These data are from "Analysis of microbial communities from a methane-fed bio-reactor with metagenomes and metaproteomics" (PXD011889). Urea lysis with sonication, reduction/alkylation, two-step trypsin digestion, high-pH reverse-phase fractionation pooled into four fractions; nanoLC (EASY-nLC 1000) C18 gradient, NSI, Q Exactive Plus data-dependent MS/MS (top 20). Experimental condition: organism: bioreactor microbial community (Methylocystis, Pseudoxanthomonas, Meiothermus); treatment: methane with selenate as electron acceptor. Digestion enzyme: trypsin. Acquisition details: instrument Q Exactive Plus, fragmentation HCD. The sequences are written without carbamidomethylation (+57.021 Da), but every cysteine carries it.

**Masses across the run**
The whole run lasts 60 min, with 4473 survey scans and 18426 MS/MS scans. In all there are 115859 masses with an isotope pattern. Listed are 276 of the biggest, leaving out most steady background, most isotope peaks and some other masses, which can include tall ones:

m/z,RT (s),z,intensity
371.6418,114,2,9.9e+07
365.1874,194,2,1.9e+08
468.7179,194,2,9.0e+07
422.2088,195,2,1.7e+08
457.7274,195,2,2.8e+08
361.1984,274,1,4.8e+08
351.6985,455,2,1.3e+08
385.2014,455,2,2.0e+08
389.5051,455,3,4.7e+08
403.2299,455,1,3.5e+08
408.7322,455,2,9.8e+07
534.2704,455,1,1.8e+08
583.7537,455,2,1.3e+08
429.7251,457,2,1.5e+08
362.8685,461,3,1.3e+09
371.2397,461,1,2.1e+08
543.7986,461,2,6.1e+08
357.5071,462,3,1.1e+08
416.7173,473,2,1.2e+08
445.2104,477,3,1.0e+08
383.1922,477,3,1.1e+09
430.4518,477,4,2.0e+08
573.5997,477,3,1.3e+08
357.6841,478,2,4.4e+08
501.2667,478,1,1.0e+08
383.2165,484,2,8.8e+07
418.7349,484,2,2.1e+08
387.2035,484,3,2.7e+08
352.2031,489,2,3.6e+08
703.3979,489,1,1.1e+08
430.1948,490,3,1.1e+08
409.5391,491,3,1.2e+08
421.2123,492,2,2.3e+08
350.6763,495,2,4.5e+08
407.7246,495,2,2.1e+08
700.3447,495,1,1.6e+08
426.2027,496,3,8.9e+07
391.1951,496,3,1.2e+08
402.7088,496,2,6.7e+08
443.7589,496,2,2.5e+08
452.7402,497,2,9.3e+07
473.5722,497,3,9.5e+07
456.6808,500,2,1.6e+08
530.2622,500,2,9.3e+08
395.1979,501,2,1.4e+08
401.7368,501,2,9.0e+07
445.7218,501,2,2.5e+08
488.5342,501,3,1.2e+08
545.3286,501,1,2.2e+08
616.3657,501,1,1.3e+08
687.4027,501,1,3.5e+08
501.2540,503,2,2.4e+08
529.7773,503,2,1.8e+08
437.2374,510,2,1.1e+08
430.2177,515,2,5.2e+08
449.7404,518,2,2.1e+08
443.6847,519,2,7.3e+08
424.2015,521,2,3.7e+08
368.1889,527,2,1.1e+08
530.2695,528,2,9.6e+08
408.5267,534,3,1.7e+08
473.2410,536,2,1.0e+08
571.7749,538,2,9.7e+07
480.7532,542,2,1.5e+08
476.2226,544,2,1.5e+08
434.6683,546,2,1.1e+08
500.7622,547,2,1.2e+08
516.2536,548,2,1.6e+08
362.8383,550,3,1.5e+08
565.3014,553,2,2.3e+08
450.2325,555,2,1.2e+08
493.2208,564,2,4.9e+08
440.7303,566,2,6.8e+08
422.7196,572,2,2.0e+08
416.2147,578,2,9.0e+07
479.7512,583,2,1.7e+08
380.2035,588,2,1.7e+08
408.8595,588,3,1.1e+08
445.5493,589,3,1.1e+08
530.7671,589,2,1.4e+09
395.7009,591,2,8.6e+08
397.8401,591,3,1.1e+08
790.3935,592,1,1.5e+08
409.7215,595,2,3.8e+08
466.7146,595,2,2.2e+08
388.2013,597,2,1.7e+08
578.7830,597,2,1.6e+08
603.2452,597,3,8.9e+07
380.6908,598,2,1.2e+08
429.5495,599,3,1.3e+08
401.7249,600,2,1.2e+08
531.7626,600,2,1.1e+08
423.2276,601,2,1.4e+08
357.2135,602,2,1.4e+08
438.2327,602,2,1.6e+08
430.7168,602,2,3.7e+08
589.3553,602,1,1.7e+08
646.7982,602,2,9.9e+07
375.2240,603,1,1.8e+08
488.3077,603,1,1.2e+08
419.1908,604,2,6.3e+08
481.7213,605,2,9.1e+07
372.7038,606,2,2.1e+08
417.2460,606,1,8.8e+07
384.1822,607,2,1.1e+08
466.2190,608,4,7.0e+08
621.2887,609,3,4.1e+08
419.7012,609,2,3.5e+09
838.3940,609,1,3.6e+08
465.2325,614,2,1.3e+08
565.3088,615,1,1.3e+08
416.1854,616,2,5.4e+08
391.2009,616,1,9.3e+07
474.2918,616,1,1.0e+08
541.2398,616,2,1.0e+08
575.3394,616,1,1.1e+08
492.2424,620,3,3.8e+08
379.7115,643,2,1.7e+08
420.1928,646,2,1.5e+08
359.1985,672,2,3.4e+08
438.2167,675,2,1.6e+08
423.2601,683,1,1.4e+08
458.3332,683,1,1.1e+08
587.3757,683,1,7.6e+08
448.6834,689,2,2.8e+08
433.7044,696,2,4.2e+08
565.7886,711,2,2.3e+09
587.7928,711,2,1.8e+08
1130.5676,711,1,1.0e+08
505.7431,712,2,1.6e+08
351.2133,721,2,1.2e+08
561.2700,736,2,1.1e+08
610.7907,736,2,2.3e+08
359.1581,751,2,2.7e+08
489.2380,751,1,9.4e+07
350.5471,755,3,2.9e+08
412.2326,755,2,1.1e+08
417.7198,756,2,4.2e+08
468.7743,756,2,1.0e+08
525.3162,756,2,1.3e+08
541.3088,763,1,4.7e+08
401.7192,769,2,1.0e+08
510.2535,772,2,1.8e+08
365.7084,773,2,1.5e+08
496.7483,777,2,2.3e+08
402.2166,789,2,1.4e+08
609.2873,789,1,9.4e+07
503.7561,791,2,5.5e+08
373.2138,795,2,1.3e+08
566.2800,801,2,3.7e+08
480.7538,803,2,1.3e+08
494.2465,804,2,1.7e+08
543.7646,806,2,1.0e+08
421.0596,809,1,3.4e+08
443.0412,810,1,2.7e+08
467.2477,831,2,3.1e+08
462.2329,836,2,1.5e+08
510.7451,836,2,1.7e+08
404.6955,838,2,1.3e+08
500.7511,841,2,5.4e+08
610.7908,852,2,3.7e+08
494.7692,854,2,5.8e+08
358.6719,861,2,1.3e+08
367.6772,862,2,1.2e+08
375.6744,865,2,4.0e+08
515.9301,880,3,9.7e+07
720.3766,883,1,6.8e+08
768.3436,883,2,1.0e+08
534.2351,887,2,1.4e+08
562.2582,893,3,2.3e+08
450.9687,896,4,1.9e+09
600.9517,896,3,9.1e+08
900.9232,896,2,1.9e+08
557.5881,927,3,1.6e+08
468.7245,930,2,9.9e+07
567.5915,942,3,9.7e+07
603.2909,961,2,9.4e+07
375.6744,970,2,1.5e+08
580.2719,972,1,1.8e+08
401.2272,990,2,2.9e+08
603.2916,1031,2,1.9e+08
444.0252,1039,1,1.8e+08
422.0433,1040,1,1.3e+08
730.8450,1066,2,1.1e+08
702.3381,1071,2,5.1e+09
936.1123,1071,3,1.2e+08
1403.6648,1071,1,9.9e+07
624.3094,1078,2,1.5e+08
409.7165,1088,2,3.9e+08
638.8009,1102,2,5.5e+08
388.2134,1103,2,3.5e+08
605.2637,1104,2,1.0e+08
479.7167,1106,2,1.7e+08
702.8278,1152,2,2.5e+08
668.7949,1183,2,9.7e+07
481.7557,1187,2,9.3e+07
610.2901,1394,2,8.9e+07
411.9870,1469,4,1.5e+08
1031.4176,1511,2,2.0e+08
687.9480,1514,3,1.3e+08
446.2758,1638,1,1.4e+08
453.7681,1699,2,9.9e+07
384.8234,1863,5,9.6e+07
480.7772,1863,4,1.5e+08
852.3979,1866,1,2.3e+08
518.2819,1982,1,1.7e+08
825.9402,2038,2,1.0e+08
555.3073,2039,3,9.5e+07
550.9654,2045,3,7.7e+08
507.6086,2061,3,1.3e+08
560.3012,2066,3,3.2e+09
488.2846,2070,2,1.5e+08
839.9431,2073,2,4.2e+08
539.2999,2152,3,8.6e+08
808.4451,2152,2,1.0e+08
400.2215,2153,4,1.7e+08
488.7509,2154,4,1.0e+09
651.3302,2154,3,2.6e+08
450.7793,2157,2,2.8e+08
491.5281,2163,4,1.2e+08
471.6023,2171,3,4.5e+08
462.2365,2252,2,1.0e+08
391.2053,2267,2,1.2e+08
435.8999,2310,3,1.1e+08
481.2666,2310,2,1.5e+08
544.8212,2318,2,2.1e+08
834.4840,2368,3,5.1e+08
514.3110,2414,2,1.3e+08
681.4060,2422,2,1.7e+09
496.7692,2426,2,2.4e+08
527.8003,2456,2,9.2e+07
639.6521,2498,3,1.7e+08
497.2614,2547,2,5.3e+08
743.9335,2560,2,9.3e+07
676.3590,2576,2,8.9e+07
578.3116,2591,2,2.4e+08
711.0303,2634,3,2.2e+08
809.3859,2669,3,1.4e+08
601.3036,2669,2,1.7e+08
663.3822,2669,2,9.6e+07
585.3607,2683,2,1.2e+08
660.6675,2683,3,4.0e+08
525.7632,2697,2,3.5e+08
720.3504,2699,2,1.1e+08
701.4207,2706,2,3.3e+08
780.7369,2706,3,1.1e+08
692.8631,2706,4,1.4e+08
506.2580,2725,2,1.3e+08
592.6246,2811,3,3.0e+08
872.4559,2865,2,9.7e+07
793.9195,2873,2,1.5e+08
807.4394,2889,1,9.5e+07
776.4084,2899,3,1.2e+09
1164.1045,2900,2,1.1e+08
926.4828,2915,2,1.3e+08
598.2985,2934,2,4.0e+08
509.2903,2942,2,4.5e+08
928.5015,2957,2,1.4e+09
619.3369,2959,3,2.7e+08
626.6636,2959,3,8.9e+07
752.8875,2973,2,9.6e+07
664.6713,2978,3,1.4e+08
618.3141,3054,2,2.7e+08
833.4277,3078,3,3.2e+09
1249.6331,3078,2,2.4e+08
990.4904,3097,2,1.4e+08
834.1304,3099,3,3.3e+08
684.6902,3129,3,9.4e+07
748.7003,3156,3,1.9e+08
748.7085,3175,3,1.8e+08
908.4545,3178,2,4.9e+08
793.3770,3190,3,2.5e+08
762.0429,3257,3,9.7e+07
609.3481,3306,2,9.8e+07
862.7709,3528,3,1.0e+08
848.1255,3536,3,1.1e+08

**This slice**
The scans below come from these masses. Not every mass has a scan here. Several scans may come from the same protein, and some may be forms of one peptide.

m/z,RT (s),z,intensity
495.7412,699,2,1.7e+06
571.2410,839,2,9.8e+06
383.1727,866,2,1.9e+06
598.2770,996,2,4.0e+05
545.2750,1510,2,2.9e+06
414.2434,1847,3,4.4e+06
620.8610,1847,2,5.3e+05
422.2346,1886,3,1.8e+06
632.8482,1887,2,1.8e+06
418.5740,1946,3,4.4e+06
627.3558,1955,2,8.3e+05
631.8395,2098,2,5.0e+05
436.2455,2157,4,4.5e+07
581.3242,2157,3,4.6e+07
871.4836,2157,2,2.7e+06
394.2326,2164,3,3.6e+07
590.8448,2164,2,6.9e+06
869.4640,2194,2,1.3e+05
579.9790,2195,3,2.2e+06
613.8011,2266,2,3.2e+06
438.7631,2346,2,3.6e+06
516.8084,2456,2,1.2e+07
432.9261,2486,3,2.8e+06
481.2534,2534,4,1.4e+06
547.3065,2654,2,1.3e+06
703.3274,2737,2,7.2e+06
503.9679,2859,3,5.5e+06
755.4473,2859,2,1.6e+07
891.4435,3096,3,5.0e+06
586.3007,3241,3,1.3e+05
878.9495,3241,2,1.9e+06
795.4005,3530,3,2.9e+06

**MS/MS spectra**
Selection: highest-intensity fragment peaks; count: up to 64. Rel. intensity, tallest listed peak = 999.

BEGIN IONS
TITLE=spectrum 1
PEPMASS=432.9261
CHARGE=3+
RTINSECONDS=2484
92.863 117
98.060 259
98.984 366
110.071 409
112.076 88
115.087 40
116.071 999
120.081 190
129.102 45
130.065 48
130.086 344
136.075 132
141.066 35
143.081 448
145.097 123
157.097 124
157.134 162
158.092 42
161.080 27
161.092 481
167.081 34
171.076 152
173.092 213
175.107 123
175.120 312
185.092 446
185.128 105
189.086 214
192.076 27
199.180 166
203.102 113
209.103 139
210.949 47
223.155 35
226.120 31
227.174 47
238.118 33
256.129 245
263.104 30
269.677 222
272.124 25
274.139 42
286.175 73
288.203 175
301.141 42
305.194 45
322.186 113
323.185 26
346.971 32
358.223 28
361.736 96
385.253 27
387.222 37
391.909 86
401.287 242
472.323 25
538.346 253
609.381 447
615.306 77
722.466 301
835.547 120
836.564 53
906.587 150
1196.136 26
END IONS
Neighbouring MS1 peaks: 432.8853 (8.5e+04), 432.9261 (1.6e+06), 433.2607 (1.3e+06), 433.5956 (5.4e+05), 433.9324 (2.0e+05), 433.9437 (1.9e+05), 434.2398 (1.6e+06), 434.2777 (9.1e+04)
Peak identities:
m/z 110.071: Imm-H
m/z 158.092: y1-NH3+
m/z 161.092: a2+
m/z 171.076: b2-H2O+
m/z 175.120: y1+
m/z 189.086: b2+
m/z 256.129: int TTA-H2O
m/z 269.677: y4++
m/z 272.124: b3-H2O+
m/z 274.139: int TTA
m/z 286.175: int TAL
m/z 288.203: y2+
m/z 305.194: y5++
m/z 322.186: int IAH
m/z 361.736: y6++
m/z 387.222: int TTAL
m/z 401.287: y3+
m/z 538.346: y4+
m/z 609.381: y5+
m/z 722.466: y6+
m/z 835.547: y7+
m/z 906.587: y8+
Peptide: STTTALIAHILR
How sure: low, 50%
Close rivals: STTTALLAHLLR - low, 50%
These differ only by I and L, which have the same mass.
Protein: UDP-N-acetylmuramoylalanine--D-glutamate ligase (murD, A0ABX6EP50, Methylocystis rosea)

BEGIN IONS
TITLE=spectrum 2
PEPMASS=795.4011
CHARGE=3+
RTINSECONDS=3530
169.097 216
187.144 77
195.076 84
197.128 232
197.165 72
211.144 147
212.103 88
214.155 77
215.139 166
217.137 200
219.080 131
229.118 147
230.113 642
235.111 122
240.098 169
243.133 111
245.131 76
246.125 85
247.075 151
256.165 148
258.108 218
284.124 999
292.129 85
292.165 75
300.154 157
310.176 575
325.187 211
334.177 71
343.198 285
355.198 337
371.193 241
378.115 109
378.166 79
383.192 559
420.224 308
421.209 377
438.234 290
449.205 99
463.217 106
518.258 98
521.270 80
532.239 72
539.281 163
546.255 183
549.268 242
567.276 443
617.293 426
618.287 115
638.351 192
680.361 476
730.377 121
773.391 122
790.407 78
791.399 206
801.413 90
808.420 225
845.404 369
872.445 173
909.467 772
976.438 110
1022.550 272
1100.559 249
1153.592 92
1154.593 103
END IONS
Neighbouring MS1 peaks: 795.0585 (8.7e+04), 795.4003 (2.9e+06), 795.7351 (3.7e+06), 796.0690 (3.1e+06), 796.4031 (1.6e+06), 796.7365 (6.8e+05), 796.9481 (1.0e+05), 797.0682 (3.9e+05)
Peak identities:
m/z 256.165: b3+
m/z 284.124: int PAD
m/z 292.165: y2-H2O+
m/z 300.154: int AID
m/z 310.176: y2+
m/z 325.187: int GVPA
m/z 334.177: int VYA
m/z 343.198: int ITQ
m/z 371.193: int QIE
m/z 378.115: int DMM
m/z 378.166: int DVY
m/z 383.192: int VPAD
m/z 420.224: y3-H2O+
m/z 421.209: y3-NH3+
m/z 438.234: y3+
m/z 449.205: int ADVY
m/z 463.217: int YAID
m/z 521.270: b6-H2O+
m/z 539.281: b6+
m/z 546.255: int PADVY
m/z 549.268: y4-H2O+
m/z 567.276: y4+
m/z 617.293: int PADVYA
m/z 638.351: b7+
m/z 680.361: y5+
m/z 790.407: y6-H2O+
m/z 791.399: y6-NH3+
m/z 801.413: b8+
m/z 808.420: y6+
m/z 872.445: b9+
m/z 909.467: y7+
m/z 1022.550: y8+
m/z 1100.559: b11+
m/z 1153.592: y9+
m/z 1154.593: y9+ iso1
Peptide: VGVPADVYAIDMMITQIEQYK
How sure: high, 99%
Protein: CoA ester lyase (F7D13_11800, A0ABX6EL79, Methylocystis rosea)

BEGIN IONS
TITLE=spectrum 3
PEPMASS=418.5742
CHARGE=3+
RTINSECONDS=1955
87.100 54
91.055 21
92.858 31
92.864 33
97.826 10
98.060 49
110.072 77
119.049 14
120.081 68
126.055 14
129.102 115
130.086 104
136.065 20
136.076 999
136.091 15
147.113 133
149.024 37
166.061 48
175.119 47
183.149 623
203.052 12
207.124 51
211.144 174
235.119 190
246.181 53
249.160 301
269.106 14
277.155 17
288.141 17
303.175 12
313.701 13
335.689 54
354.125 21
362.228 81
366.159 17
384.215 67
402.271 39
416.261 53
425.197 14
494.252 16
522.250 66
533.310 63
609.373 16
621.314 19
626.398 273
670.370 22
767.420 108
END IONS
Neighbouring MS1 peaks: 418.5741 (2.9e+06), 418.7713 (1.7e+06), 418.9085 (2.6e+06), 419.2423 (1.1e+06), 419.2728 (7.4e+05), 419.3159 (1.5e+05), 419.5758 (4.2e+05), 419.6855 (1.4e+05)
Peak identities:
m/z 110.072: Imm-H
m/z 129.102: y1-H2O+
m/z 130.086: y1-NH3+
m/z 136.076: Imm-Y
m/z 147.113: y1+
m/z 183.149: int PL-CO
m/z 207.124: int PH-CO
m/z 211.144: int PL
m/z 235.119: int PH
m/z 246.181: y2+
m/z 249.160: a2+
m/z 269.106: int HM
m/z 277.155: b2+
m/z 335.689: y6++
m/z 366.159: int PHM
m/z 384.215: y7++
m/z 402.271: y4+
m/z 425.197: int HMGV
m/z 522.250: int PHMGV
m/z 533.310: y5+
m/z 621.314: int PHMGVV
m/z 670.370: y6+
m/z 767.420: y7+
Peptide: LYPLPHMGVVK
How sure: high, 99%
Protein: Succinate dehydrogenase iron-sulfur subunit (LMG27198_21210, A0A9W6LSA2, Methylocystis echinoides)

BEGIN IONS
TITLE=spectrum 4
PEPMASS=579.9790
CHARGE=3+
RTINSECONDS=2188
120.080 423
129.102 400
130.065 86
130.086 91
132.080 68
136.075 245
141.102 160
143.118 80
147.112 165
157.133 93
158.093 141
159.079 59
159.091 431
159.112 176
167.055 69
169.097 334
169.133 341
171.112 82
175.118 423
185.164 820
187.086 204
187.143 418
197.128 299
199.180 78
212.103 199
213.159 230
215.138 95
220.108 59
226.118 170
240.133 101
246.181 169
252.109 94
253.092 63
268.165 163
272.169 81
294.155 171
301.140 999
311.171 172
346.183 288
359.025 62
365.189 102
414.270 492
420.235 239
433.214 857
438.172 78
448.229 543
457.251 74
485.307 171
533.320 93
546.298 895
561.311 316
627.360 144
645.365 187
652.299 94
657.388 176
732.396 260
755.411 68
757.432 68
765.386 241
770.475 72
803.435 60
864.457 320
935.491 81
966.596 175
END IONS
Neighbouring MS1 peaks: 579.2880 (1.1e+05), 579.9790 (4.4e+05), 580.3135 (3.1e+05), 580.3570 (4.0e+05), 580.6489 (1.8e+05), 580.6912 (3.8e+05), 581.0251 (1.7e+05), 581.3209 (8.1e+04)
Peak identities:
m/z 158.093: y1-NH3+
m/z 175.118: y1+
m/z 187.143: a2+
m/z 197.128: b2-H2O+
m/z 215.138: b2+
m/z 311.171: b3-H2O+
m/z 346.183: y3+
m/z 433.214: y4+
m/z 438.172: int NAHD
m/z 546.298: y5+
m/z 627.360: y6-H2O+
m/z 645.365: y6+
m/z 652.299: b6+
m/z 732.396: y7+
m/z 765.386: b7+
m/z 803.435: y8+
m/z 864.457: b8+
m/z 935.491: b9+
Peptide: TINAHDLVAASVLSGNR
How sure: high, 99%
Protein: Aconitate hydratase (LMG27198_02890, A0A9W6LQC5, Methylocystis echinoides)

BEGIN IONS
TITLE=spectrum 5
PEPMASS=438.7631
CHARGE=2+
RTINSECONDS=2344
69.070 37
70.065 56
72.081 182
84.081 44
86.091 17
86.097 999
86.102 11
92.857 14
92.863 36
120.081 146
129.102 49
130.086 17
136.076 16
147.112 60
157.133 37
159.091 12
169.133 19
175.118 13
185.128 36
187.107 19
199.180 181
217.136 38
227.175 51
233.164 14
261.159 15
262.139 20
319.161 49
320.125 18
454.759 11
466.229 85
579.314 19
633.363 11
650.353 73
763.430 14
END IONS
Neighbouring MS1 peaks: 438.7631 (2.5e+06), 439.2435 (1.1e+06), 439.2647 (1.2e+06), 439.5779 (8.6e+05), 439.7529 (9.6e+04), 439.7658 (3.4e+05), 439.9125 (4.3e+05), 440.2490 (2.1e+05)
Peak identities:
m/z 84.081: Imm-K-NH3
m/z 86.097: Imm-L/I
m/z 120.081: Imm-F
m/z 129.102: y1-H2O+
m/z 130.086: y1-NH3+
m/z 147.112: y1+
m/z 157.133: int LA-CO
m/z 185.128: int LA
m/z 199.180: a2+
m/z 227.175: b2+
m/z 233.164: int LF-CO
m/z 261.159: int LF
m/z 262.139: y2+
m/z 319.161: y3+
m/z 320.125: int FGD
m/z 466.229: y4+
m/z 579.314: y5+
m/z 650.353: y6+
m/z 763.430: y7+
Peptide: ILALFGDK
How sure: high, 99%
Protein: a variant or close relative of Aconitate hydratase (LMG27198_02890, A0A9W6LQC5, Methylocystis echinoides)

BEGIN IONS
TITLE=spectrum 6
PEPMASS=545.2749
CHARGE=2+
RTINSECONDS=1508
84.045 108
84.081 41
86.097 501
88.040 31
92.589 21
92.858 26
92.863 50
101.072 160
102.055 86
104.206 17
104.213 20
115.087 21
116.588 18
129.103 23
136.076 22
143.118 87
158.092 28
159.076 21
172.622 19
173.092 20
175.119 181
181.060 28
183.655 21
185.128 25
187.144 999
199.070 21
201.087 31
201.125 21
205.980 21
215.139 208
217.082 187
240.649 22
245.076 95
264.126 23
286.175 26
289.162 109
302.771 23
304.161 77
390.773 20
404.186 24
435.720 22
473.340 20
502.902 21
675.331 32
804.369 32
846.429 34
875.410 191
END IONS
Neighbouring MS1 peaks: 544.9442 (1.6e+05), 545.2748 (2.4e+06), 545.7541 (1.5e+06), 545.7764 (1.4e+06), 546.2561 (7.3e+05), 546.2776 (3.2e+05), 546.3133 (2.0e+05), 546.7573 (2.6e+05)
Peak identities:
m/z 84.045: Imm-E-H2O
m/z 86.097: Imm-L/I
m/z 102.055: Imm-E
m/z 158.092: y1-NH3+
m/z 173.092: int AE-CO
m/z 175.119: y1+
m/z 185.128: int LA
m/z 187.144: a2+
m/z 201.087: int AE
m/z 215.139: b2+
m/z 286.175: b3+
m/z 304.161: y2+
m/z 675.331: y5+
m/z 804.369: y6+
m/z 875.410: y7+
Peptide: TLAELEEER
How sure: medium, 70%
Protein: Malate dehydrogenase (mdh, A0A4Q8LRE1, Pseudoxanthomonas winnipegensis), if the peptide is right

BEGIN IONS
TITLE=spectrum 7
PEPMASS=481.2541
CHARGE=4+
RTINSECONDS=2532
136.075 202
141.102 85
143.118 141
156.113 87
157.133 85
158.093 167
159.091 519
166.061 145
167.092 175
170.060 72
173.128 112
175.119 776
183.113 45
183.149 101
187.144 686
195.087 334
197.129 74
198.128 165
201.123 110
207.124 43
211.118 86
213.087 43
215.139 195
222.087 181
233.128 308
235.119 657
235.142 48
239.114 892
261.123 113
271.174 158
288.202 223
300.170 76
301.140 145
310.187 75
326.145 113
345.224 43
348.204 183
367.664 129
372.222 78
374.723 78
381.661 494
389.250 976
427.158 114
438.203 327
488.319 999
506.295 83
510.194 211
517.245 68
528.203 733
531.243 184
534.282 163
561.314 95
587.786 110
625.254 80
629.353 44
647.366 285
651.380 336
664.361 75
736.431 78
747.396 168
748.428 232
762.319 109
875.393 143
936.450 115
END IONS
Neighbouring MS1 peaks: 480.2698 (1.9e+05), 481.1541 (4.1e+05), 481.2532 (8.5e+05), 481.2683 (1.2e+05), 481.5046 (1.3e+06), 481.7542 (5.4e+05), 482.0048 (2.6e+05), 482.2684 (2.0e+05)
Peak identities:
m/z 136.075: Imm-Y
m/z 158.093: y1-NH3+
m/z 159.091: Imm-W
m/z 173.128: int VT-CO
m/z 175.119: y1+
m/z 183.113: int VT-H2O
m/z 187.144: int TI-CO
m/z 197.129: int TI-H2O
m/z 201.123: int VT
m/z 207.124: int PH-CO
m/z 211.118: a2+
m/z 213.087: int DP
m/z 215.139: int TI
m/z 233.128: int PY-CO
m/z 235.119: int PH
m/z 239.114: b2+
m/z 261.123: int PY
m/z 271.174: y2-NH3+
m/z 288.202: y2+
m/z 300.170: int LW
m/z 326.145: b3+
m/z 348.204: int PHL
m/z 372.222: y3-NH3+
m/z 374.723: y6++
m/z 381.661: b7++
m/z 389.250: y3+
m/z 427.158: int HSSD
m/z 438.203: b8++
m/z 488.319: y4+
m/z 510.194: b5-H2O+
m/z 528.203: b5+
m/z 531.243: b9++
m/z 534.282: int PHLW
m/z 587.786: b10++
m/z 625.254: b6+
m/z 647.366: int PHLWL
m/z 651.380: y5+
m/z 748.428: y6+
m/z 762.319: b7+
m/z 875.393: b8+
Peptide: THSSDPHLWLPYVTIR
How sure: high, 99%
Protein: Glycosyl transferase family 36 (LMG27198_26260, A0A9W6GVG6, Methylocystis echinoides)

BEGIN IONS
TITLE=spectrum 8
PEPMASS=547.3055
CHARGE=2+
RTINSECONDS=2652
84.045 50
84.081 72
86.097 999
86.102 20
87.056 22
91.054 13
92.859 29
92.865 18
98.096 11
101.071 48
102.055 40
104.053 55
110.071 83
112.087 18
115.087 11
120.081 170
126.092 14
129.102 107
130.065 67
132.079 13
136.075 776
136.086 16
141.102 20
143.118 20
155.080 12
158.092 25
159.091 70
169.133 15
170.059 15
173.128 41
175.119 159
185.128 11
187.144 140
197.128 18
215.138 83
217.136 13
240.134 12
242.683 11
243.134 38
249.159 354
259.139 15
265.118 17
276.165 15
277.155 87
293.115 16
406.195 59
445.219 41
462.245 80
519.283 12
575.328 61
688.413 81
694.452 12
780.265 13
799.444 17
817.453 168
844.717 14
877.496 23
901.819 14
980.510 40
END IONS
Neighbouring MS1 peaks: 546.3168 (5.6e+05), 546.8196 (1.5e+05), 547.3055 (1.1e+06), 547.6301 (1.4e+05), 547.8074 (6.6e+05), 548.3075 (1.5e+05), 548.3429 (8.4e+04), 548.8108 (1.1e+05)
Peak identities:
m/z 84.045: Imm-E-H2O
m/z 86.097: Imm-L/I
m/z 102.055: Imm-E
m/z 112.087: Imm-R-NH3
m/z 136.075: Imm-Y
m/z 158.092: y1-NH3+
m/z 159.091: Imm-W
m/z 175.119: y1+
m/z 215.138: int EL-CO
m/z 243.134: int EL
m/z 249.159: a2+
m/z 259.139: b2-H2O+
m/z 265.118: int YE-CO
m/z 276.165: y2+
m/z 277.155: b2+
m/z 293.115: int YE
m/z 406.195: b3+
m/z 445.219: y3-NH3+
m/z 462.245: y3+
m/z 519.283: b4+
m/z 575.328: y4+
m/z 688.413: y5+
m/z 799.444: y6-H2O+
m/z 817.453: y6+
m/z 980.510: y7+
Peptide: LYELIWTR
How sure: high, 99%
Protein: DNA topoisomerase 1 (topA, A0A9W6LSQ6, Methylocystis echinoides)

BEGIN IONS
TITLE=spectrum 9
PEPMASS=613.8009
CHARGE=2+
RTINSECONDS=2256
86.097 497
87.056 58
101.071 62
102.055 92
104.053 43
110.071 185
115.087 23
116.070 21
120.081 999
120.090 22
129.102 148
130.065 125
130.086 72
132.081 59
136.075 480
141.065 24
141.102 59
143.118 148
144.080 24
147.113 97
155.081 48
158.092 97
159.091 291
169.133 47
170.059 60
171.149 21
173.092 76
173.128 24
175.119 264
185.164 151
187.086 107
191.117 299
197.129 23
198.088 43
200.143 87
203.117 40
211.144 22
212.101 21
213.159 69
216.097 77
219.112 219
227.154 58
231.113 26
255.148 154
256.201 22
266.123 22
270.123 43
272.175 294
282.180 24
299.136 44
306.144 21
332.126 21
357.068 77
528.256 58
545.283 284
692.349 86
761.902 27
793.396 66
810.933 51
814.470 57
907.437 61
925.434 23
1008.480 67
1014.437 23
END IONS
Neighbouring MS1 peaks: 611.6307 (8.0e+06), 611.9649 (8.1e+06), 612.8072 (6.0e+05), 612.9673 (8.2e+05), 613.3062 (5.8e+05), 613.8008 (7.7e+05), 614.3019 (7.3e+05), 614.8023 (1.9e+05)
Peak identities:
m/z 87.056: Imm-N
m/z 120.081: Imm-F
m/z 155.081: int AT-H2O
m/z 158.092: y1-NH3+
m/z 159.091: Imm-W
m/z 173.092: int AT
m/z 175.119: y1+
m/z 191.117: a2+
m/z 198.088: int TN-H2O
m/z 216.097: int TN
m/z 219.112: b2+
m/z 528.256: y4-NH3+
m/z 545.283: y4+
m/z 692.349: y5+
m/z 793.396: y6+
m/z 907.437: y7+
m/z 1008.480: y8+
Peptide: FATNTFPSWR
How sure: high, 99%
Protein: Glutamate synthase [NADPH] large chain (LMG27198_20000, A0A9W6LRY4, Methylocystis echinoides)

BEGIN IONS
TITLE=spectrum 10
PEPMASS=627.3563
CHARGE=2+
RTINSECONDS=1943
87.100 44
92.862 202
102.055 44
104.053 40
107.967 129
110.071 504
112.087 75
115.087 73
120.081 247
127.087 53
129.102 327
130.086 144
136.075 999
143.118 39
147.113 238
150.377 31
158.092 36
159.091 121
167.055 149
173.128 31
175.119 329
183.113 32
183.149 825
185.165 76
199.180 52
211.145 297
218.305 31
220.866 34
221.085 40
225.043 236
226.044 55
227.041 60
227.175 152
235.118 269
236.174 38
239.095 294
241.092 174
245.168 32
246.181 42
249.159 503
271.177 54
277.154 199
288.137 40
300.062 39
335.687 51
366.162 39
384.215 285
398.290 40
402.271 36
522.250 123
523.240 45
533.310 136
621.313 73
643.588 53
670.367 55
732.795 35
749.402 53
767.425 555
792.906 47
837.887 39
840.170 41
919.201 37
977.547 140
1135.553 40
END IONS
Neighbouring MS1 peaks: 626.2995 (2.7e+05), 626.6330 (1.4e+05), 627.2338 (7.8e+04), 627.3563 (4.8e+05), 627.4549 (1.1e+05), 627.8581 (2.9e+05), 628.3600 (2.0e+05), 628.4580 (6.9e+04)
The same neutral mass as scan 3, at another charge and at about the same time. Shared peaks include scan 3's y1+, y2+, y4+, y5+, y6+, y6++, y7+ and y7++.
Peak identities:
m/z 104.053: Imm-M
m/z 110.071: Imm-H
m/z 129.102: y1-H2O+
m/z 130.086: y1-NH3+
m/z 136.075: Imm-Y
m/z 147.113: y1+
m/z 183.149: int PL-CO
m/z 211.145: int PL
m/z 235.118: int PH
m/z 246.181: y2+
m/z 249.159: a2+
m/z 277.154: b2+
m/z 288.137: int MGV
m/z 335.687: y6++
m/z 366.162: int PHM
m/z 384.215: y7++
m/z 402.271: y4+
m/z 522.250: int PHMGV
m/z 533.310: y5+
m/z 621.313: int PHMGVV
m/z 670.367: y6+
m/z 767.425: y7+
Peptide: LYPLPHMGVVK
How sure: high, 99%
Protein: Succinate dehydrogenase iron-sulfur subunit (LMG27198_21210, A0A9W6LSA2, Methylocystis echinoides)

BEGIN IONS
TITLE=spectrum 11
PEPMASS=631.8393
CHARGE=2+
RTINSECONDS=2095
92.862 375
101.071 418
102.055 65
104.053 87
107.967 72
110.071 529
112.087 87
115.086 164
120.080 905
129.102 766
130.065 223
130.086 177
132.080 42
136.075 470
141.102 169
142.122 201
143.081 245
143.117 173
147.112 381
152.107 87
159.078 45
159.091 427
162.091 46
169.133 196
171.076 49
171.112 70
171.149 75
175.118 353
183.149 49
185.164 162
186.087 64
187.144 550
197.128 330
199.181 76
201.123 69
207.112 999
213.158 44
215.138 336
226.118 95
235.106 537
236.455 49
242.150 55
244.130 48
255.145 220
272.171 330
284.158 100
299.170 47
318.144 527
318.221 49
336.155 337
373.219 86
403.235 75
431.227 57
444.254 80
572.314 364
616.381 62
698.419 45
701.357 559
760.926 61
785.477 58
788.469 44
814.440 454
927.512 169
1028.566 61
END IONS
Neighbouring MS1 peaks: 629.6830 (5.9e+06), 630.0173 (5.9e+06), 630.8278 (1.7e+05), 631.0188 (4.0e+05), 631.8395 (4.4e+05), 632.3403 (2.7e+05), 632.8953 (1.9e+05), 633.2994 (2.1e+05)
Peak identities:
m/z 101.071: Imm-Q
m/z 102.055: Imm-E
m/z 112.087: Imm-R-NH3
m/z 120.080: Imm-F
m/z 175.118: y1+
m/z 187.144: int TL-CO
m/z 197.128: int TL-H2O
m/z 207.112: a2+
m/z 215.138: int TL
m/z 235.106: b2+
m/z 255.145: y2-NH3+
m/z 272.171: y2+
m/z 318.144: b3-H2O+
m/z 336.155: b3+
m/z 373.219: y3+
m/z 431.227: b4-H2O+
m/z 444.254: y4+
m/z 572.314: y5+
m/z 701.357: y6+
m/z 814.440: y7+
m/z 1028.566: y9+
Peptide: SFTLIEQATPR
How sure: high, 99%
Protein: CoA ester lyase (F7D13_11800, A0ABX6EL79, Methylocystis rosea)

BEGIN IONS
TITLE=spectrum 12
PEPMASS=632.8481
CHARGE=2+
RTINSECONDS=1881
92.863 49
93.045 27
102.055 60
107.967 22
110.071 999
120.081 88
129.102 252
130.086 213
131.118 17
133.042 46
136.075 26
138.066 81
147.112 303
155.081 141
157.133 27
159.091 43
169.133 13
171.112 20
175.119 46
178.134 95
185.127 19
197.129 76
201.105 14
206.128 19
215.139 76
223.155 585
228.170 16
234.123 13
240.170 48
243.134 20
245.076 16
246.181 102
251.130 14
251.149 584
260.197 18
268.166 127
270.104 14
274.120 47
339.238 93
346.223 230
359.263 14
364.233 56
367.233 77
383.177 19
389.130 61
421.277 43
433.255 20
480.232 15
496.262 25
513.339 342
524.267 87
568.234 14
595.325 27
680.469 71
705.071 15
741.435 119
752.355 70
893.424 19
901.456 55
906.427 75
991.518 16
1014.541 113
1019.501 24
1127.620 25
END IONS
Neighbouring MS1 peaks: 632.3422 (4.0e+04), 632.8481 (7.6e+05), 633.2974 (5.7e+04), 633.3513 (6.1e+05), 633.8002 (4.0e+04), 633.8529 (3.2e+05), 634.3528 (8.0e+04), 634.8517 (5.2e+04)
Peak identities:
m/z 110.071: Imm-H
m/z 129.102: y1-H2O+
m/z 130.086: y1-NH3+
m/z 133.042: Imm-C(cam)
m/z 147.112: y1+
m/z 155.081: int PG
m/z 171.112: int GL
m/z 223.155: a2+
m/z 228.170: y2-H2O+
m/z 246.181: y2+
m/z 251.149: b2+
m/z 268.166: int PGL
m/z 274.120: int LC
m/z 346.223: b3-H2O+
m/z 359.263: y3+
m/z 364.233: b3+
m/z 367.233: int PGLV
m/z 389.130: int CPM
m/z 513.339: y5+
m/z 524.267: b4+
m/z 595.325: int PMPGLV
m/z 741.435: y7+
m/z 752.355: b6+
m/z 901.456: y8+
m/z 906.427: b8+
m/z 991.518: a9+
m/z 1014.541: y9+
m/z 1019.501: b9+
m/z 1127.620: y10+
Peptide: HLLCPMPGLVK
How sure: high, 99%
Protein: propionyl-CoA carboxylase (F7D13_03330, A0ABX6EE67, Methylocystis rosea)

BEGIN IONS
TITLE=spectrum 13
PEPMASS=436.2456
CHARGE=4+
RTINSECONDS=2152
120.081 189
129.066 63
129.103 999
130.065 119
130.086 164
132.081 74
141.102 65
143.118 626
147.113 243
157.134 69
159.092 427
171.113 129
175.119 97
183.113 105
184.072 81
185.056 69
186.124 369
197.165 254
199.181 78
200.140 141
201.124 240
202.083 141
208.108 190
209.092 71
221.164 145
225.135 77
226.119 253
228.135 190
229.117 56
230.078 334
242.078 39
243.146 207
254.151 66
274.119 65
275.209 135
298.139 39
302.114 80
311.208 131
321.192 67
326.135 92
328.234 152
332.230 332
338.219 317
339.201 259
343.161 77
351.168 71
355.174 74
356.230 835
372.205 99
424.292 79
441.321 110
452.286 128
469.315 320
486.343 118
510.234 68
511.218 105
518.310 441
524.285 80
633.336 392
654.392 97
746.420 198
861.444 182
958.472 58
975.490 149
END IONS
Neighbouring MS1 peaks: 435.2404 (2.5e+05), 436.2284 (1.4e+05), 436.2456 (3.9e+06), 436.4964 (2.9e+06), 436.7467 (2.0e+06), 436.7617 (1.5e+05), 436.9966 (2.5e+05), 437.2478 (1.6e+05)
Peak identities:
m/z 129.103: y1-H2O+
m/z 130.086: y1-NH3+
m/z 143.118: int GL-CO
m/z 147.113: y1+
m/z 159.092: Imm-W
m/z 171.113: int GL
m/z 186.124: int GK
m/z 200.140: int NI-CO
m/z 201.124: int DI-CO
m/z 202.083: int ND-CO
m/z 225.135: b2-H2O+
m/z 226.119: b2-NH3+
m/z 228.135: int NI
m/z 229.117: int DI
m/z 230.078: int ND
m/z 243.146: b2+
m/z 274.119: int DW-CO
m/z 275.209: y2+
m/z 302.114: int DW
m/z 328.234: a3+
m/z 332.230: y3+
m/z 338.219: b3-H2O+
m/z 339.201: b3-NH3+
m/z 343.161: int LND
m/z 356.230: b3+
m/z 372.205: int WGK
m/z 441.321: a4+
m/z 452.286: b4-NH3+
m/z 469.315: b4+
m/z 518.310: y4+
m/z 633.336: y5+
m/z 654.392: b6+
m/z 746.420: y6+
m/z 861.444: y7+
m/z 958.472: y8-NH3+
m/z 975.490: y8+
Peptide: KNIIQGLNDIDWGKK
How sure: high, 99%
Protein: CoA ester lyase (F7D13_11800, A0ABX6EL79, Methylocystis rosea)

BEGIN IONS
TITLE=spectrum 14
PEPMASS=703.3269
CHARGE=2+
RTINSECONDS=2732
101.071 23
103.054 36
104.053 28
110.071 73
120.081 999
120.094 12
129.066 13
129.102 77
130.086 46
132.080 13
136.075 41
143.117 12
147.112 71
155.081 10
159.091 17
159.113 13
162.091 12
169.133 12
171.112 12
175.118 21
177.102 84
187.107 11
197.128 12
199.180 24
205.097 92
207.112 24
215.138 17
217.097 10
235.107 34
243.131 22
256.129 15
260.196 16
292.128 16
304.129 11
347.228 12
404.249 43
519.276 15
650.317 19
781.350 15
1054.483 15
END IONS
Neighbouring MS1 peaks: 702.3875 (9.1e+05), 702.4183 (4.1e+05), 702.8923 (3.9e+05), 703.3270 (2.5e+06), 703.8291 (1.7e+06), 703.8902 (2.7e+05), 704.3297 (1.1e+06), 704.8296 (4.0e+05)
Peak identities:
m/z 104.053: Imm-M
m/z 120.081: Imm-F
m/z 129.102: y1-H2O+
m/z 130.086: y1-NH3+
m/z 147.112: y1+
m/z 159.113: int SV-CO
m/z 177.102: a2+
m/z 187.107: int SV
m/z 205.097: b2+
m/z 207.112: int FS-CO
m/z 217.097: int FS-H2O
m/z 235.107: int FS
m/z 260.196: y2+
m/z 292.128: int GFS
m/z 347.228: y3+
m/z 404.249: y4+
m/z 519.276: y5+
m/z 650.317: y6+
m/z 781.350: y7+
m/z 1054.483: y10+
Peptide: FGFSSVMMDGSLK
How sure: high, 99%
Protein: a variant or close relative of Fructose-1,6-bisphosphate aldolase (F7D13_06815, A0ABX6EH90, Methylocystis rosea)

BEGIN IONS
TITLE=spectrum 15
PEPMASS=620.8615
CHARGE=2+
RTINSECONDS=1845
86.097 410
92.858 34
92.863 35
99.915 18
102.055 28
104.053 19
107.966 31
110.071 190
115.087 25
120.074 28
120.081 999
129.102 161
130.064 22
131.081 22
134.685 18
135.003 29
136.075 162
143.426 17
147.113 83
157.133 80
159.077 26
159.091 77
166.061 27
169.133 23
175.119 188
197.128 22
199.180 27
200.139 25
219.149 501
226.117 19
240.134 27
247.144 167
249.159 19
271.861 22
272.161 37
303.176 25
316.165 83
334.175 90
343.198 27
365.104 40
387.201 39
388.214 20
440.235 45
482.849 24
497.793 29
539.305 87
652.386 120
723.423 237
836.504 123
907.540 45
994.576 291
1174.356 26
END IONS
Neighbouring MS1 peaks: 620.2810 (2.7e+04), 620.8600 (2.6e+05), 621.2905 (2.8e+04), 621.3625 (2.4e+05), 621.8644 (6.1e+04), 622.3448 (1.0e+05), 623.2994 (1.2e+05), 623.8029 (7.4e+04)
Peak identities:
m/z 86.097: Imm-L/I
m/z 110.071: Imm-H
m/z 120.081: Imm-F
m/z 131.081: int SA-CO
m/z 159.077: int SA
m/z 175.119: y1+
m/z 219.149: a2+
m/z 247.144: b2+
m/z 272.161: int SAI
m/z 303.176: y2+
m/z 316.165: b3-H2O+
m/z 334.175: b3+
m/z 343.198: int SAIA
m/z 387.201: b4-H2O+
m/z 440.235: y3+
m/z 497.793: y9++
m/z 539.305: y4+
m/z 652.386: y5+
m/z 723.423: y6+
m/z 836.504: y7+
m/z 907.540: y8+
m/z 994.576: y9+
Peptide: FVSAIALVHQR
How sure: high, 99%
Protein: Glutamate synthase [NADPH] large chain (LMG27198_20000, A0A9W6LRY4, Methylocystis echinoides)

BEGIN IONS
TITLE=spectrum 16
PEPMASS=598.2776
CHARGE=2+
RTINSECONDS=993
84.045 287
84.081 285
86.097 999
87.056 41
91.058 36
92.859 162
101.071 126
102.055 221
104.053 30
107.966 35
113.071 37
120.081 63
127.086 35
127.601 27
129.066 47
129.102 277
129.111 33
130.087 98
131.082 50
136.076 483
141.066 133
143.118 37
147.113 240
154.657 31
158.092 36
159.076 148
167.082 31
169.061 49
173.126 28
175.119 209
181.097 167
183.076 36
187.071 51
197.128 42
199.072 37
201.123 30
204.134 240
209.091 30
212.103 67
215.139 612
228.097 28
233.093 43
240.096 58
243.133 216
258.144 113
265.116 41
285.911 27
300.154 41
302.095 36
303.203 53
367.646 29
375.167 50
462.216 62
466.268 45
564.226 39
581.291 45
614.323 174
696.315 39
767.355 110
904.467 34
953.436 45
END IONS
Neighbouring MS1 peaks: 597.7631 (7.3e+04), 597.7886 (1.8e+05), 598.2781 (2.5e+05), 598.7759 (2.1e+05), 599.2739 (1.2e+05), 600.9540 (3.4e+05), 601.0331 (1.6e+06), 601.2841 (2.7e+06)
Peak identities:
m/z 84.045: Imm-E-H2O
m/z 84.081: Imm-K-NH3
m/z 86.097: Imm-L/I
m/z 102.055: Imm-E
m/z 129.102: y1-H2O+
m/z 130.087: y1-NH3+
m/z 136.076: Imm-Y
m/z 147.113: y1+
m/z 159.076: int EG-CO
m/z 169.061: int EG-H2O
m/z 187.071: int EG
m/z 204.134: y2+
m/z 215.139: a2+
m/z 243.133: b2+
m/z 300.154: b3+
m/z 302.095: int AN[+0.9840]D
m/z 303.203: y3+
m/z 466.268: y4+
m/z 581.291: y5+
m/z 696.315: y6+
m/z 767.355: y7+
Peptide: LEGEAN[+0.9840]DYVGK
How sure: high, 99%
Protein: Glutamate synthase [NADPH] large chain (LMG27198_20000, A0A9W6LRY4, Methylocystis echinoides)

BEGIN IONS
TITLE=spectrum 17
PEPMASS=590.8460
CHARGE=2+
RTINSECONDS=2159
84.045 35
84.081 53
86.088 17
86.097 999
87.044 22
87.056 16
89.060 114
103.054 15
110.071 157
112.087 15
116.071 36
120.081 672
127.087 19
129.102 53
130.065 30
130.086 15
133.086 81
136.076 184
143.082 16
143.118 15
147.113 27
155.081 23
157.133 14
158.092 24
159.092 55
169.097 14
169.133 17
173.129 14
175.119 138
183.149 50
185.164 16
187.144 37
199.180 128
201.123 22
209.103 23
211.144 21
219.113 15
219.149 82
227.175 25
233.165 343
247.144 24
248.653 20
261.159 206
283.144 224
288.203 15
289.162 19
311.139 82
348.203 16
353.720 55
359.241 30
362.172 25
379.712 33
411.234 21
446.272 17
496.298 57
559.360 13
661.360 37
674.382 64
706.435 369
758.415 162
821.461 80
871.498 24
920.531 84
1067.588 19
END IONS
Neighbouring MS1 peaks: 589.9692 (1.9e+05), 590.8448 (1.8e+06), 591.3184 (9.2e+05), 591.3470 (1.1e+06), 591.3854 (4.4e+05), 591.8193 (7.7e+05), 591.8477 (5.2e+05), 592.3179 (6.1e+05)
Peak identities:
m/z 86.097: Imm-L/I
m/z 110.071: Imm-H
m/z 112.087: Imm-R-NH3
m/z 120.081: Imm-F
m/z 158.092: y1-NH3+
m/z 175.119: y1+
m/z 183.149: int PI-CO
m/z 209.103: int HA
m/z 211.144: int PI
m/z 219.149: int FV-CO
m/z 233.165: a2+
m/z 247.144: int FV
m/z 261.159: b2+
m/z 288.203: y2+
m/z 348.203: int PIH
m/z 353.720: y6++
m/z 359.241: y3+
m/z 362.172: int FVD
m/z 411.234: y7++
m/z 496.298: y4+
m/z 706.435: y6+
m/z 821.461: y7+
m/z 920.531: y8+
Peptide: IFVDPIHALR
How sure: high, 99%
Protein: ATPase AAA (moxR, A0A9W6GYU7, Methylocystis echinoides)

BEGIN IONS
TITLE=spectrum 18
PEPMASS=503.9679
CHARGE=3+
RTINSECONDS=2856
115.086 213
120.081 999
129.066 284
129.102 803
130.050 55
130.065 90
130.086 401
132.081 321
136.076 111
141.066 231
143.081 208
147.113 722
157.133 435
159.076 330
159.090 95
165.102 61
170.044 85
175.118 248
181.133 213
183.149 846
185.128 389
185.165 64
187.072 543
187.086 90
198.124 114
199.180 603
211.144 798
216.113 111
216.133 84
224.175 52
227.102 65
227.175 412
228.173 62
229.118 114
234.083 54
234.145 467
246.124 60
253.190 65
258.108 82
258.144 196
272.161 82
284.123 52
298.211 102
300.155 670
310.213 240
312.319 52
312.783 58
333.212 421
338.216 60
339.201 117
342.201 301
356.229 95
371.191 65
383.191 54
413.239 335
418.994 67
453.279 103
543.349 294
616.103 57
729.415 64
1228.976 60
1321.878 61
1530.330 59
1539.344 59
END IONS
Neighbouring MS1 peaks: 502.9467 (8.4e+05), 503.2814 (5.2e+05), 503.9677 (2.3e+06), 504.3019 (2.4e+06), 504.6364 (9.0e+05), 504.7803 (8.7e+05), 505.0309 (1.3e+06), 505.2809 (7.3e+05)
Peak identities:
m/z 129.102: y1-H2O+
m/z 130.086: y1-NH3+
m/z 147.113: y1+
m/z 199.180: a2+
m/z 216.133: y2-H2O+
m/z 227.175: b2+
m/z 234.145: y2+
m/z 258.108: int AGE
m/z 284.123: int GEP
m/z 298.211: int ALL
m/z 300.155: int LDA
m/z 310.213: int PIV
m/z 333.212: y3+
m/z 342.201: b3+
m/z 413.239: b4+
m/z 543.349: y5+
m/z 729.415: y7+
Peptide: LLDALLAAGEPIVSK
How sure: high, 99%
Protein: (2Fe-2S) ferredoxin (LMG27198_30760, A0A9W6GWE4, Methylocystis echinoides)

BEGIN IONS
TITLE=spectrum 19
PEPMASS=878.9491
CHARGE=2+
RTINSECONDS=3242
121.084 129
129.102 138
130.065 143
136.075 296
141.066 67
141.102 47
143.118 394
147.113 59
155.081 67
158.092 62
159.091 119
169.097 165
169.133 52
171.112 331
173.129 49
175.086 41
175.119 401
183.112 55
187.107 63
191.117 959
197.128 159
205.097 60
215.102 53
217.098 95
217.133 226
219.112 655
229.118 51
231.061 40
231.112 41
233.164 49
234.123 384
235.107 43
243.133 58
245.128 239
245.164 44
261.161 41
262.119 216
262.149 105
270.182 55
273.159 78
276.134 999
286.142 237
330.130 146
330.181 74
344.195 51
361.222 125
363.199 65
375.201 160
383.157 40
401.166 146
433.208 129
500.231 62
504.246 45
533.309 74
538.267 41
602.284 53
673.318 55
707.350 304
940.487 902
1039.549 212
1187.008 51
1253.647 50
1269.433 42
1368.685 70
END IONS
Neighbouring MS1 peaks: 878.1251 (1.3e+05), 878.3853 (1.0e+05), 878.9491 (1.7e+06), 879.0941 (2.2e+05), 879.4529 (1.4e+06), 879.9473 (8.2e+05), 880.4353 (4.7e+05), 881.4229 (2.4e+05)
Peak identities:
m/z 136.075: Imm-Y
m/z 143.118: int GL-CO
m/z 158.092: y1-NH3+
m/z 169.133: int VP-CO
m/z 171.112: int GL
m/z 175.119: y1+
m/z 187.107: int DV-CO
m/z 191.117: a2+
m/z 197.128: int VP
m/z 205.097: int FG
m/z 215.102: int DV
m/z 219.112: b2+
m/z 229.118: int LD
m/z 231.061: int DD
m/z 245.128: y2-NH3+
m/z 262.149: y2+
m/z 276.134: b3+
m/z 330.130: int DDV
m/z 344.195: int VPF
m/z 363.199: y3+
m/z 401.166: int GLDD
m/z 433.208: int FGLD
m/z 504.246: b5+
m/z 533.309: y5+
m/z 940.487: y8+
m/z 1039.549: y9+
m/z 1253.647: y11+
m/z 1368.685: y12+
Peptide: AFGLDDVVPFYGLTSR
How sure: high, 99%
Protein: Formylmethanofuran dehydrogenase subunit A (EHO51_19140, A0A3G8MBG9, Methylocystis rosea)

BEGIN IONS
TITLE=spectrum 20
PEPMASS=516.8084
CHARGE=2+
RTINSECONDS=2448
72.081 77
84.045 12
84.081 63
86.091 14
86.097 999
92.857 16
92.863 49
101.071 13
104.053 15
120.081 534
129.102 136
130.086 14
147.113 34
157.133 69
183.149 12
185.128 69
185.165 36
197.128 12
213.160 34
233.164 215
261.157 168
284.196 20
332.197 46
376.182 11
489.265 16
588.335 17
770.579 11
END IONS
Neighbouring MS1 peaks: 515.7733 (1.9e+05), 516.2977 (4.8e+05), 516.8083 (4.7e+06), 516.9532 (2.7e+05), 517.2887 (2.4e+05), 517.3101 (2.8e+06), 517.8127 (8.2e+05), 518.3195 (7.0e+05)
Peak identities:
m/z 72.081: Imm-V
m/z 84.081: Imm-K-NH3
m/z 86.097: Imm-L/I
m/z 120.081: Imm-F
m/z 129.102: y1-H2O+
m/z 130.086: y1-NH3+
m/z 147.113: y1+
m/z 157.133: int AI-CO
m/z 185.128: int AI
m/z 185.165: int IV-CO
m/z 213.160: int IV
m/z 233.164: a2+
m/z 261.157: b2+
m/z 284.196: int AIV
m/z 332.197: b3+
m/z 376.182: y3+
m/z 489.265: y4+
m/z 588.335: y5+
Peptide: LFAIVLDNK
How sure: fairly high, 90%
Protein: Protein translocase subunit SecD (secD, A0A9W6GVZ2, Methylocystis echinoides)

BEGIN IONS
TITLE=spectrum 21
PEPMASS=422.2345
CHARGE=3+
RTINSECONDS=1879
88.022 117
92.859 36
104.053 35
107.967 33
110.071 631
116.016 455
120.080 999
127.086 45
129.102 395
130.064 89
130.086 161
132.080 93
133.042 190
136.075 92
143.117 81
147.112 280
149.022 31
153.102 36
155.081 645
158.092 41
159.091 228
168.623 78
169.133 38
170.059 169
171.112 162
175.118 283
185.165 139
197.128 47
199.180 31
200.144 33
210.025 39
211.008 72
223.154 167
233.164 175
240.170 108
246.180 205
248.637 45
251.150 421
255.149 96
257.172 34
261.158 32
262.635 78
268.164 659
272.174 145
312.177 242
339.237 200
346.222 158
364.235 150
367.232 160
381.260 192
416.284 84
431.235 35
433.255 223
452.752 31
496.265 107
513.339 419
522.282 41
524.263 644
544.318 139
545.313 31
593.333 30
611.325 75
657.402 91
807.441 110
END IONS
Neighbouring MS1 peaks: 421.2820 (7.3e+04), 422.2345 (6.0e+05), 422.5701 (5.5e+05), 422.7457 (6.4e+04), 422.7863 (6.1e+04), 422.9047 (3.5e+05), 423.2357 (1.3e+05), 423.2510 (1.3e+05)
The same neutral mass as scan 12, in a different charge state and at about the same time. The peaks in common include scan 12's b2+, b3+, b4+, y1+, y2+ and y5+.
Peak identities:
m/z 104.053: Imm-M
m/z 110.071: Imm-H
m/z 129.102: y1-H2O+
m/z 130.086: y1-NH3+
m/z 133.042: Imm-C(cam)
m/z 147.112: y1+
m/z 223.154: a2+
m/z 246.180: y2+
m/z 251.150: b2+
m/z 257.172: y5++
m/z 262.635: b4++
m/z 268.164: int PGL
m/z 346.222: b3-H2O+
m/z 364.235: b3+
m/z 367.232: int PGLV
m/z 416.284: y4+
m/z 496.265: a4+
m/z 513.339: y5+
m/z 524.263: b4+
Peptide: HLLCPMPGLVK
How sure: high, 99%
Protein: propionyl-CoA carboxylase (F7D13_03330, A0ABX6EE67, Methylocystis rosea)

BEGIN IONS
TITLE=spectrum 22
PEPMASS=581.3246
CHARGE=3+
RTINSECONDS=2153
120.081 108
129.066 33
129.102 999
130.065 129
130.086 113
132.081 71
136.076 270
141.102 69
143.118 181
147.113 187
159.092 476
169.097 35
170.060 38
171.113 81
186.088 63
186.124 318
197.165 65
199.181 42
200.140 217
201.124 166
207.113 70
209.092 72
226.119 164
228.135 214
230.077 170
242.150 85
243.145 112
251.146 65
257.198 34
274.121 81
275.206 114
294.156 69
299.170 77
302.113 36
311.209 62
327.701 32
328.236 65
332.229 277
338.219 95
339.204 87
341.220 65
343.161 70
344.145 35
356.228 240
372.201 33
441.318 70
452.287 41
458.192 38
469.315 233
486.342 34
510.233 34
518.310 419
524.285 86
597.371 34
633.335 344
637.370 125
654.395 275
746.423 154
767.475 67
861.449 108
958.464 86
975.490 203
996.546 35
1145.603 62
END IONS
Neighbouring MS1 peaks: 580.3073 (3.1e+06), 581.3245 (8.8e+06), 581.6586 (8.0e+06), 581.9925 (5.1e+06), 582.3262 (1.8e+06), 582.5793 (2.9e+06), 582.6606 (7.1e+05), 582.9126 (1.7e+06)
Same neutral mass as scan 13, in a different charge state and at about the same time. Shared peaks include that scan's y1+, y2+, y3+, y4+, y5+, y6+, y7+ and y8+.
Peak identities:
m/z 129.102: y1-H2O+
m/z 130.086: y1-NH3+
m/z 143.118: int GL-CO
m/z 147.113: y1+
m/z 159.092: Imm-W
m/z 171.113: int GL
m/z 186.088: int QG
m/z 186.124: int GK
m/z 200.140: int NI-CO
m/z 226.119: b2-NH3+
m/z 228.135: int NI
m/z 230.077: int ND
m/z 242.150: int IQ
m/z 243.145: b2+
m/z 251.146: y4-NH3++
m/z 257.198: y2-H2O+
m/z 274.121: int DW-CO
m/z 275.206: y2+
m/z 299.170: int IQG
m/z 302.113: int DW
m/z 327.701: b6++
m/z 328.236: a3+
m/z 332.229: y3+
m/z 338.219: b3-H2O+
m/z 339.204: b3-NH3+
m/z 341.220: int NII
m/z 343.161: int LND
m/z 344.145: int DID
m/z 356.228: b3+
m/z 372.201: int WGK
m/z 441.318: a4+
m/z 452.287: b4-NH3+
m/z 458.192: int NDID
m/z 469.315: b4+
m/z 518.310: y4+
m/z 597.371: b5+
m/z 633.335: y5+
m/z 637.370: b6-NH3+
m/z 654.395: b6+
m/z 746.423: y6+
m/z 767.475: b7+
m/z 861.449: y7+
m/z 958.464: y8-NH3+
m/z 975.490: y8+
m/z 996.546: b9+
m/z 1145.603: y10+
Peptide: KNIIQGLNDIDWGKK
How sure: high, 99%
Protein: CoA ester lyase (F7D13_11800, A0ABX6EL79, Methylocystis rosea)

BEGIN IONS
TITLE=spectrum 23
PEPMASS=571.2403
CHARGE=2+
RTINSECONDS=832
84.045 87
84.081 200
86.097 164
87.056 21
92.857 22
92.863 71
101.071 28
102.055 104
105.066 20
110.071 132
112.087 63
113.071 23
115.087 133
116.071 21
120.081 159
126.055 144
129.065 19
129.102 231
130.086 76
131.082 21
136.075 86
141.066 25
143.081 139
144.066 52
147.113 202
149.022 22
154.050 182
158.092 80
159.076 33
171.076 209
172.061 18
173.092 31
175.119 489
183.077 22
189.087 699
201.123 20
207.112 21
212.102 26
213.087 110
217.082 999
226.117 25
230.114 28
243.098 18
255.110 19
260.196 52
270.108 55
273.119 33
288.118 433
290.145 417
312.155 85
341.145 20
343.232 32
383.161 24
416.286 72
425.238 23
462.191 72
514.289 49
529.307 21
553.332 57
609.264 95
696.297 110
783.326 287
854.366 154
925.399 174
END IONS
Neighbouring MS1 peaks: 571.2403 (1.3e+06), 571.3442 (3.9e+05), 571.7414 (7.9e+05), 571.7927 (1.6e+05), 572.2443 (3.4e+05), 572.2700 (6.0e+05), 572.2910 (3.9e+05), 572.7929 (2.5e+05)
Peak identities:
m/z 84.045: Imm-E-H2O
m/z 102.055: Imm-E
m/z 112.087: Imm-R-NH3
m/z 115.087: int AA-CO
m/z 120.081: Imm-F
m/z 131.082: int AS-CO
m/z 141.066: int AS-H2O
m/z 143.081: int AA
m/z 158.092: y1-NH3+
m/z 159.076: int AS
m/z 175.119: y1+
m/z 189.087: a2+
m/z 212.102: int AAS-H2O
m/z 217.082: b2+
m/z 230.114: int AAS
m/z 270.108: b3-H2O+
m/z 273.119: y2-NH3+
m/z 288.118: b3+
m/z 290.145: y2+
m/z 341.145: b4-H2O+
m/z 383.161: y7-H2O++
m/z 462.191: y4+
m/z 609.264: y5+
m/z 696.297: y6+
m/z 783.326: y7+
m/z 854.366: y8+
m/z 925.399: y9+
Peptide: SEAASSFGDDR
How sure: high, 99%
Protein: propionyl-CoA carboxylase (F7D13_03330, A0ABX6EE67, Methylocystis rosea)

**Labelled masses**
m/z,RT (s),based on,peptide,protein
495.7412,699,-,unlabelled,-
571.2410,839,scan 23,SEAASSFGDDR,propionyl-CoA carboxylase (A0ABX6EE67)
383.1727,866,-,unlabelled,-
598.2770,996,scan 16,LEGEAN[+0.9840]DYVGK,Glutamate synthase [NADPH] large chain (A0A9W6LRY4)
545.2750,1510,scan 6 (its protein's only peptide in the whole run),TLAELEEER (uncertain),"mdh, if the peptide is right (rests on one peptide)"
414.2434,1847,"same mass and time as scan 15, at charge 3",FVSAIALVHQR,Glutamate synthase [NADPH] large chain (A0A9W6LRY4)
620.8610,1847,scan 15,FVSAIALVHQR,Glutamate synthase [NADPH] large chain (A0A9W6LRY4)
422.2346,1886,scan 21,HLLCPMPGLVK,propionyl-CoA carboxylase (A0ABX6EE67)
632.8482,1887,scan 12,HLLCPMPGLVK,propionyl-CoA carboxylase (A0ABX6EE67)
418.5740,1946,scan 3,LYPLPHMGVVK,Succinate dehydrogenase iron-sulfur subunit (A0A9W6LSA2)
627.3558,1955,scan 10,LYPLPHMGVVK,Succinate dehydrogenase iron-sulfur subunit (A0A9W6LSA2)
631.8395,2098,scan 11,SFTLIEQATPR,CoA ester lyase (A0ABX6EL79)
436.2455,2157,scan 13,KNIIQGLNDIDWGKK,CoA ester lyase (A0ABX6EL79)
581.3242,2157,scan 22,KNIIQGLNDIDWGKK,CoA ester lyase (A0ABX6EL79)
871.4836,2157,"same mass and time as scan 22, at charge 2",KNIIQGLNDIDWGKK,CoA ester lyase (A0ABX6EL79)
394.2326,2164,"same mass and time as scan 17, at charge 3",IFVDPIHALR,moxR
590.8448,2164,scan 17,IFVDPIHALR,moxR
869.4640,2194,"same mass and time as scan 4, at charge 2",TINAHDLVAASVLSGNR,Aconitate hydratase (A0A9W6LQC5)
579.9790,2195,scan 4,TINAHDLVAASVLSGNR,Aconitate hydratase (A0A9W6LQC5)
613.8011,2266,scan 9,FATNTFPSWR,Glutamate synthase [NADPH] large chain (A0A9W6LRY4)
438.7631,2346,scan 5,ILALFGDK,a variant or close relative of Aconitate hydratase (A0A9W6LQC5)
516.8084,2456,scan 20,LFAIVLDNK,secD
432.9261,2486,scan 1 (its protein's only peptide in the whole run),STTTALIAHILR (I or L uncertain),murD (rests on one peptide)
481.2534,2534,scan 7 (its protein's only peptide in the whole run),THSSDPHLWLPYVTIR,Glycosyl transferase family 36 (A0A9W6GVG6) (rests on one peptide)
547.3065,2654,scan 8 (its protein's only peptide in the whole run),LYELIWTR,topA (rests on one peptide)
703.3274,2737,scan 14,FGFSSVMMDGSLK,"a variant or close relative of Fructose-1,6-bisphosphate aldolase (A0ABX6EH90)"
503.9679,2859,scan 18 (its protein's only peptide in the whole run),LLDALLAAGEPIVSK,(2Fe-2S) ferredoxin (A0A9W6GWE4) (rests on one peptide)
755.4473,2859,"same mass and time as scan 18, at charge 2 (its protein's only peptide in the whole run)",LLDALLAAGEPIVSK,(2Fe-2S) ferredoxin (A0A9W6GWE4) (rests on one peptide)
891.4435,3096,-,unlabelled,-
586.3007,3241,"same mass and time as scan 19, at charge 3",AFGLDDVVPFYGLTSR,Formylmethanofuran dehydrogenase subunit A (A0A3G8MBG9)
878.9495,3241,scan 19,AFGLDDVVPFYGLTSR,Formylmethanofuran dehydrogenase subunit A (A0A3G8MBG9)
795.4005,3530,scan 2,VGVPADVYAIDMMITQIEQYK,CoA ester lyase (A0ABX6EL79)

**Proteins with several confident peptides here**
- Scans 2, 11, 13 and 22: 3 peptides of CoA ester lyase (F7D13_11800, A0ABX6EL79, Methylocystis rosea). These scans cover residues 2-12, 57-71 and 107-127 of its 323 residues.
- Scans 4 and 5: 2 peptides of Aconitate hydratase (LMG27198_02890, A0A9W6LQC5, Methylocystis echinoides) or of its close relatives.
- Scans 9, 15 and 16: 3 peptides of Glutamate synthase [NADPH] large chain (LMG27198_20000, A0A9W6LRY4, Methylocystis echinoides). These scans cover residues 243-263 and 1342-1352 of its 1566 residues.
- Scans 12, 21 and 23: 2 peptides of propionyl-CoA carboxylase (F7D13_03330, A0ABX6EE67, Methylocystis rosea). These scans cover residues 186-196 and 602-612 of its 669 residues.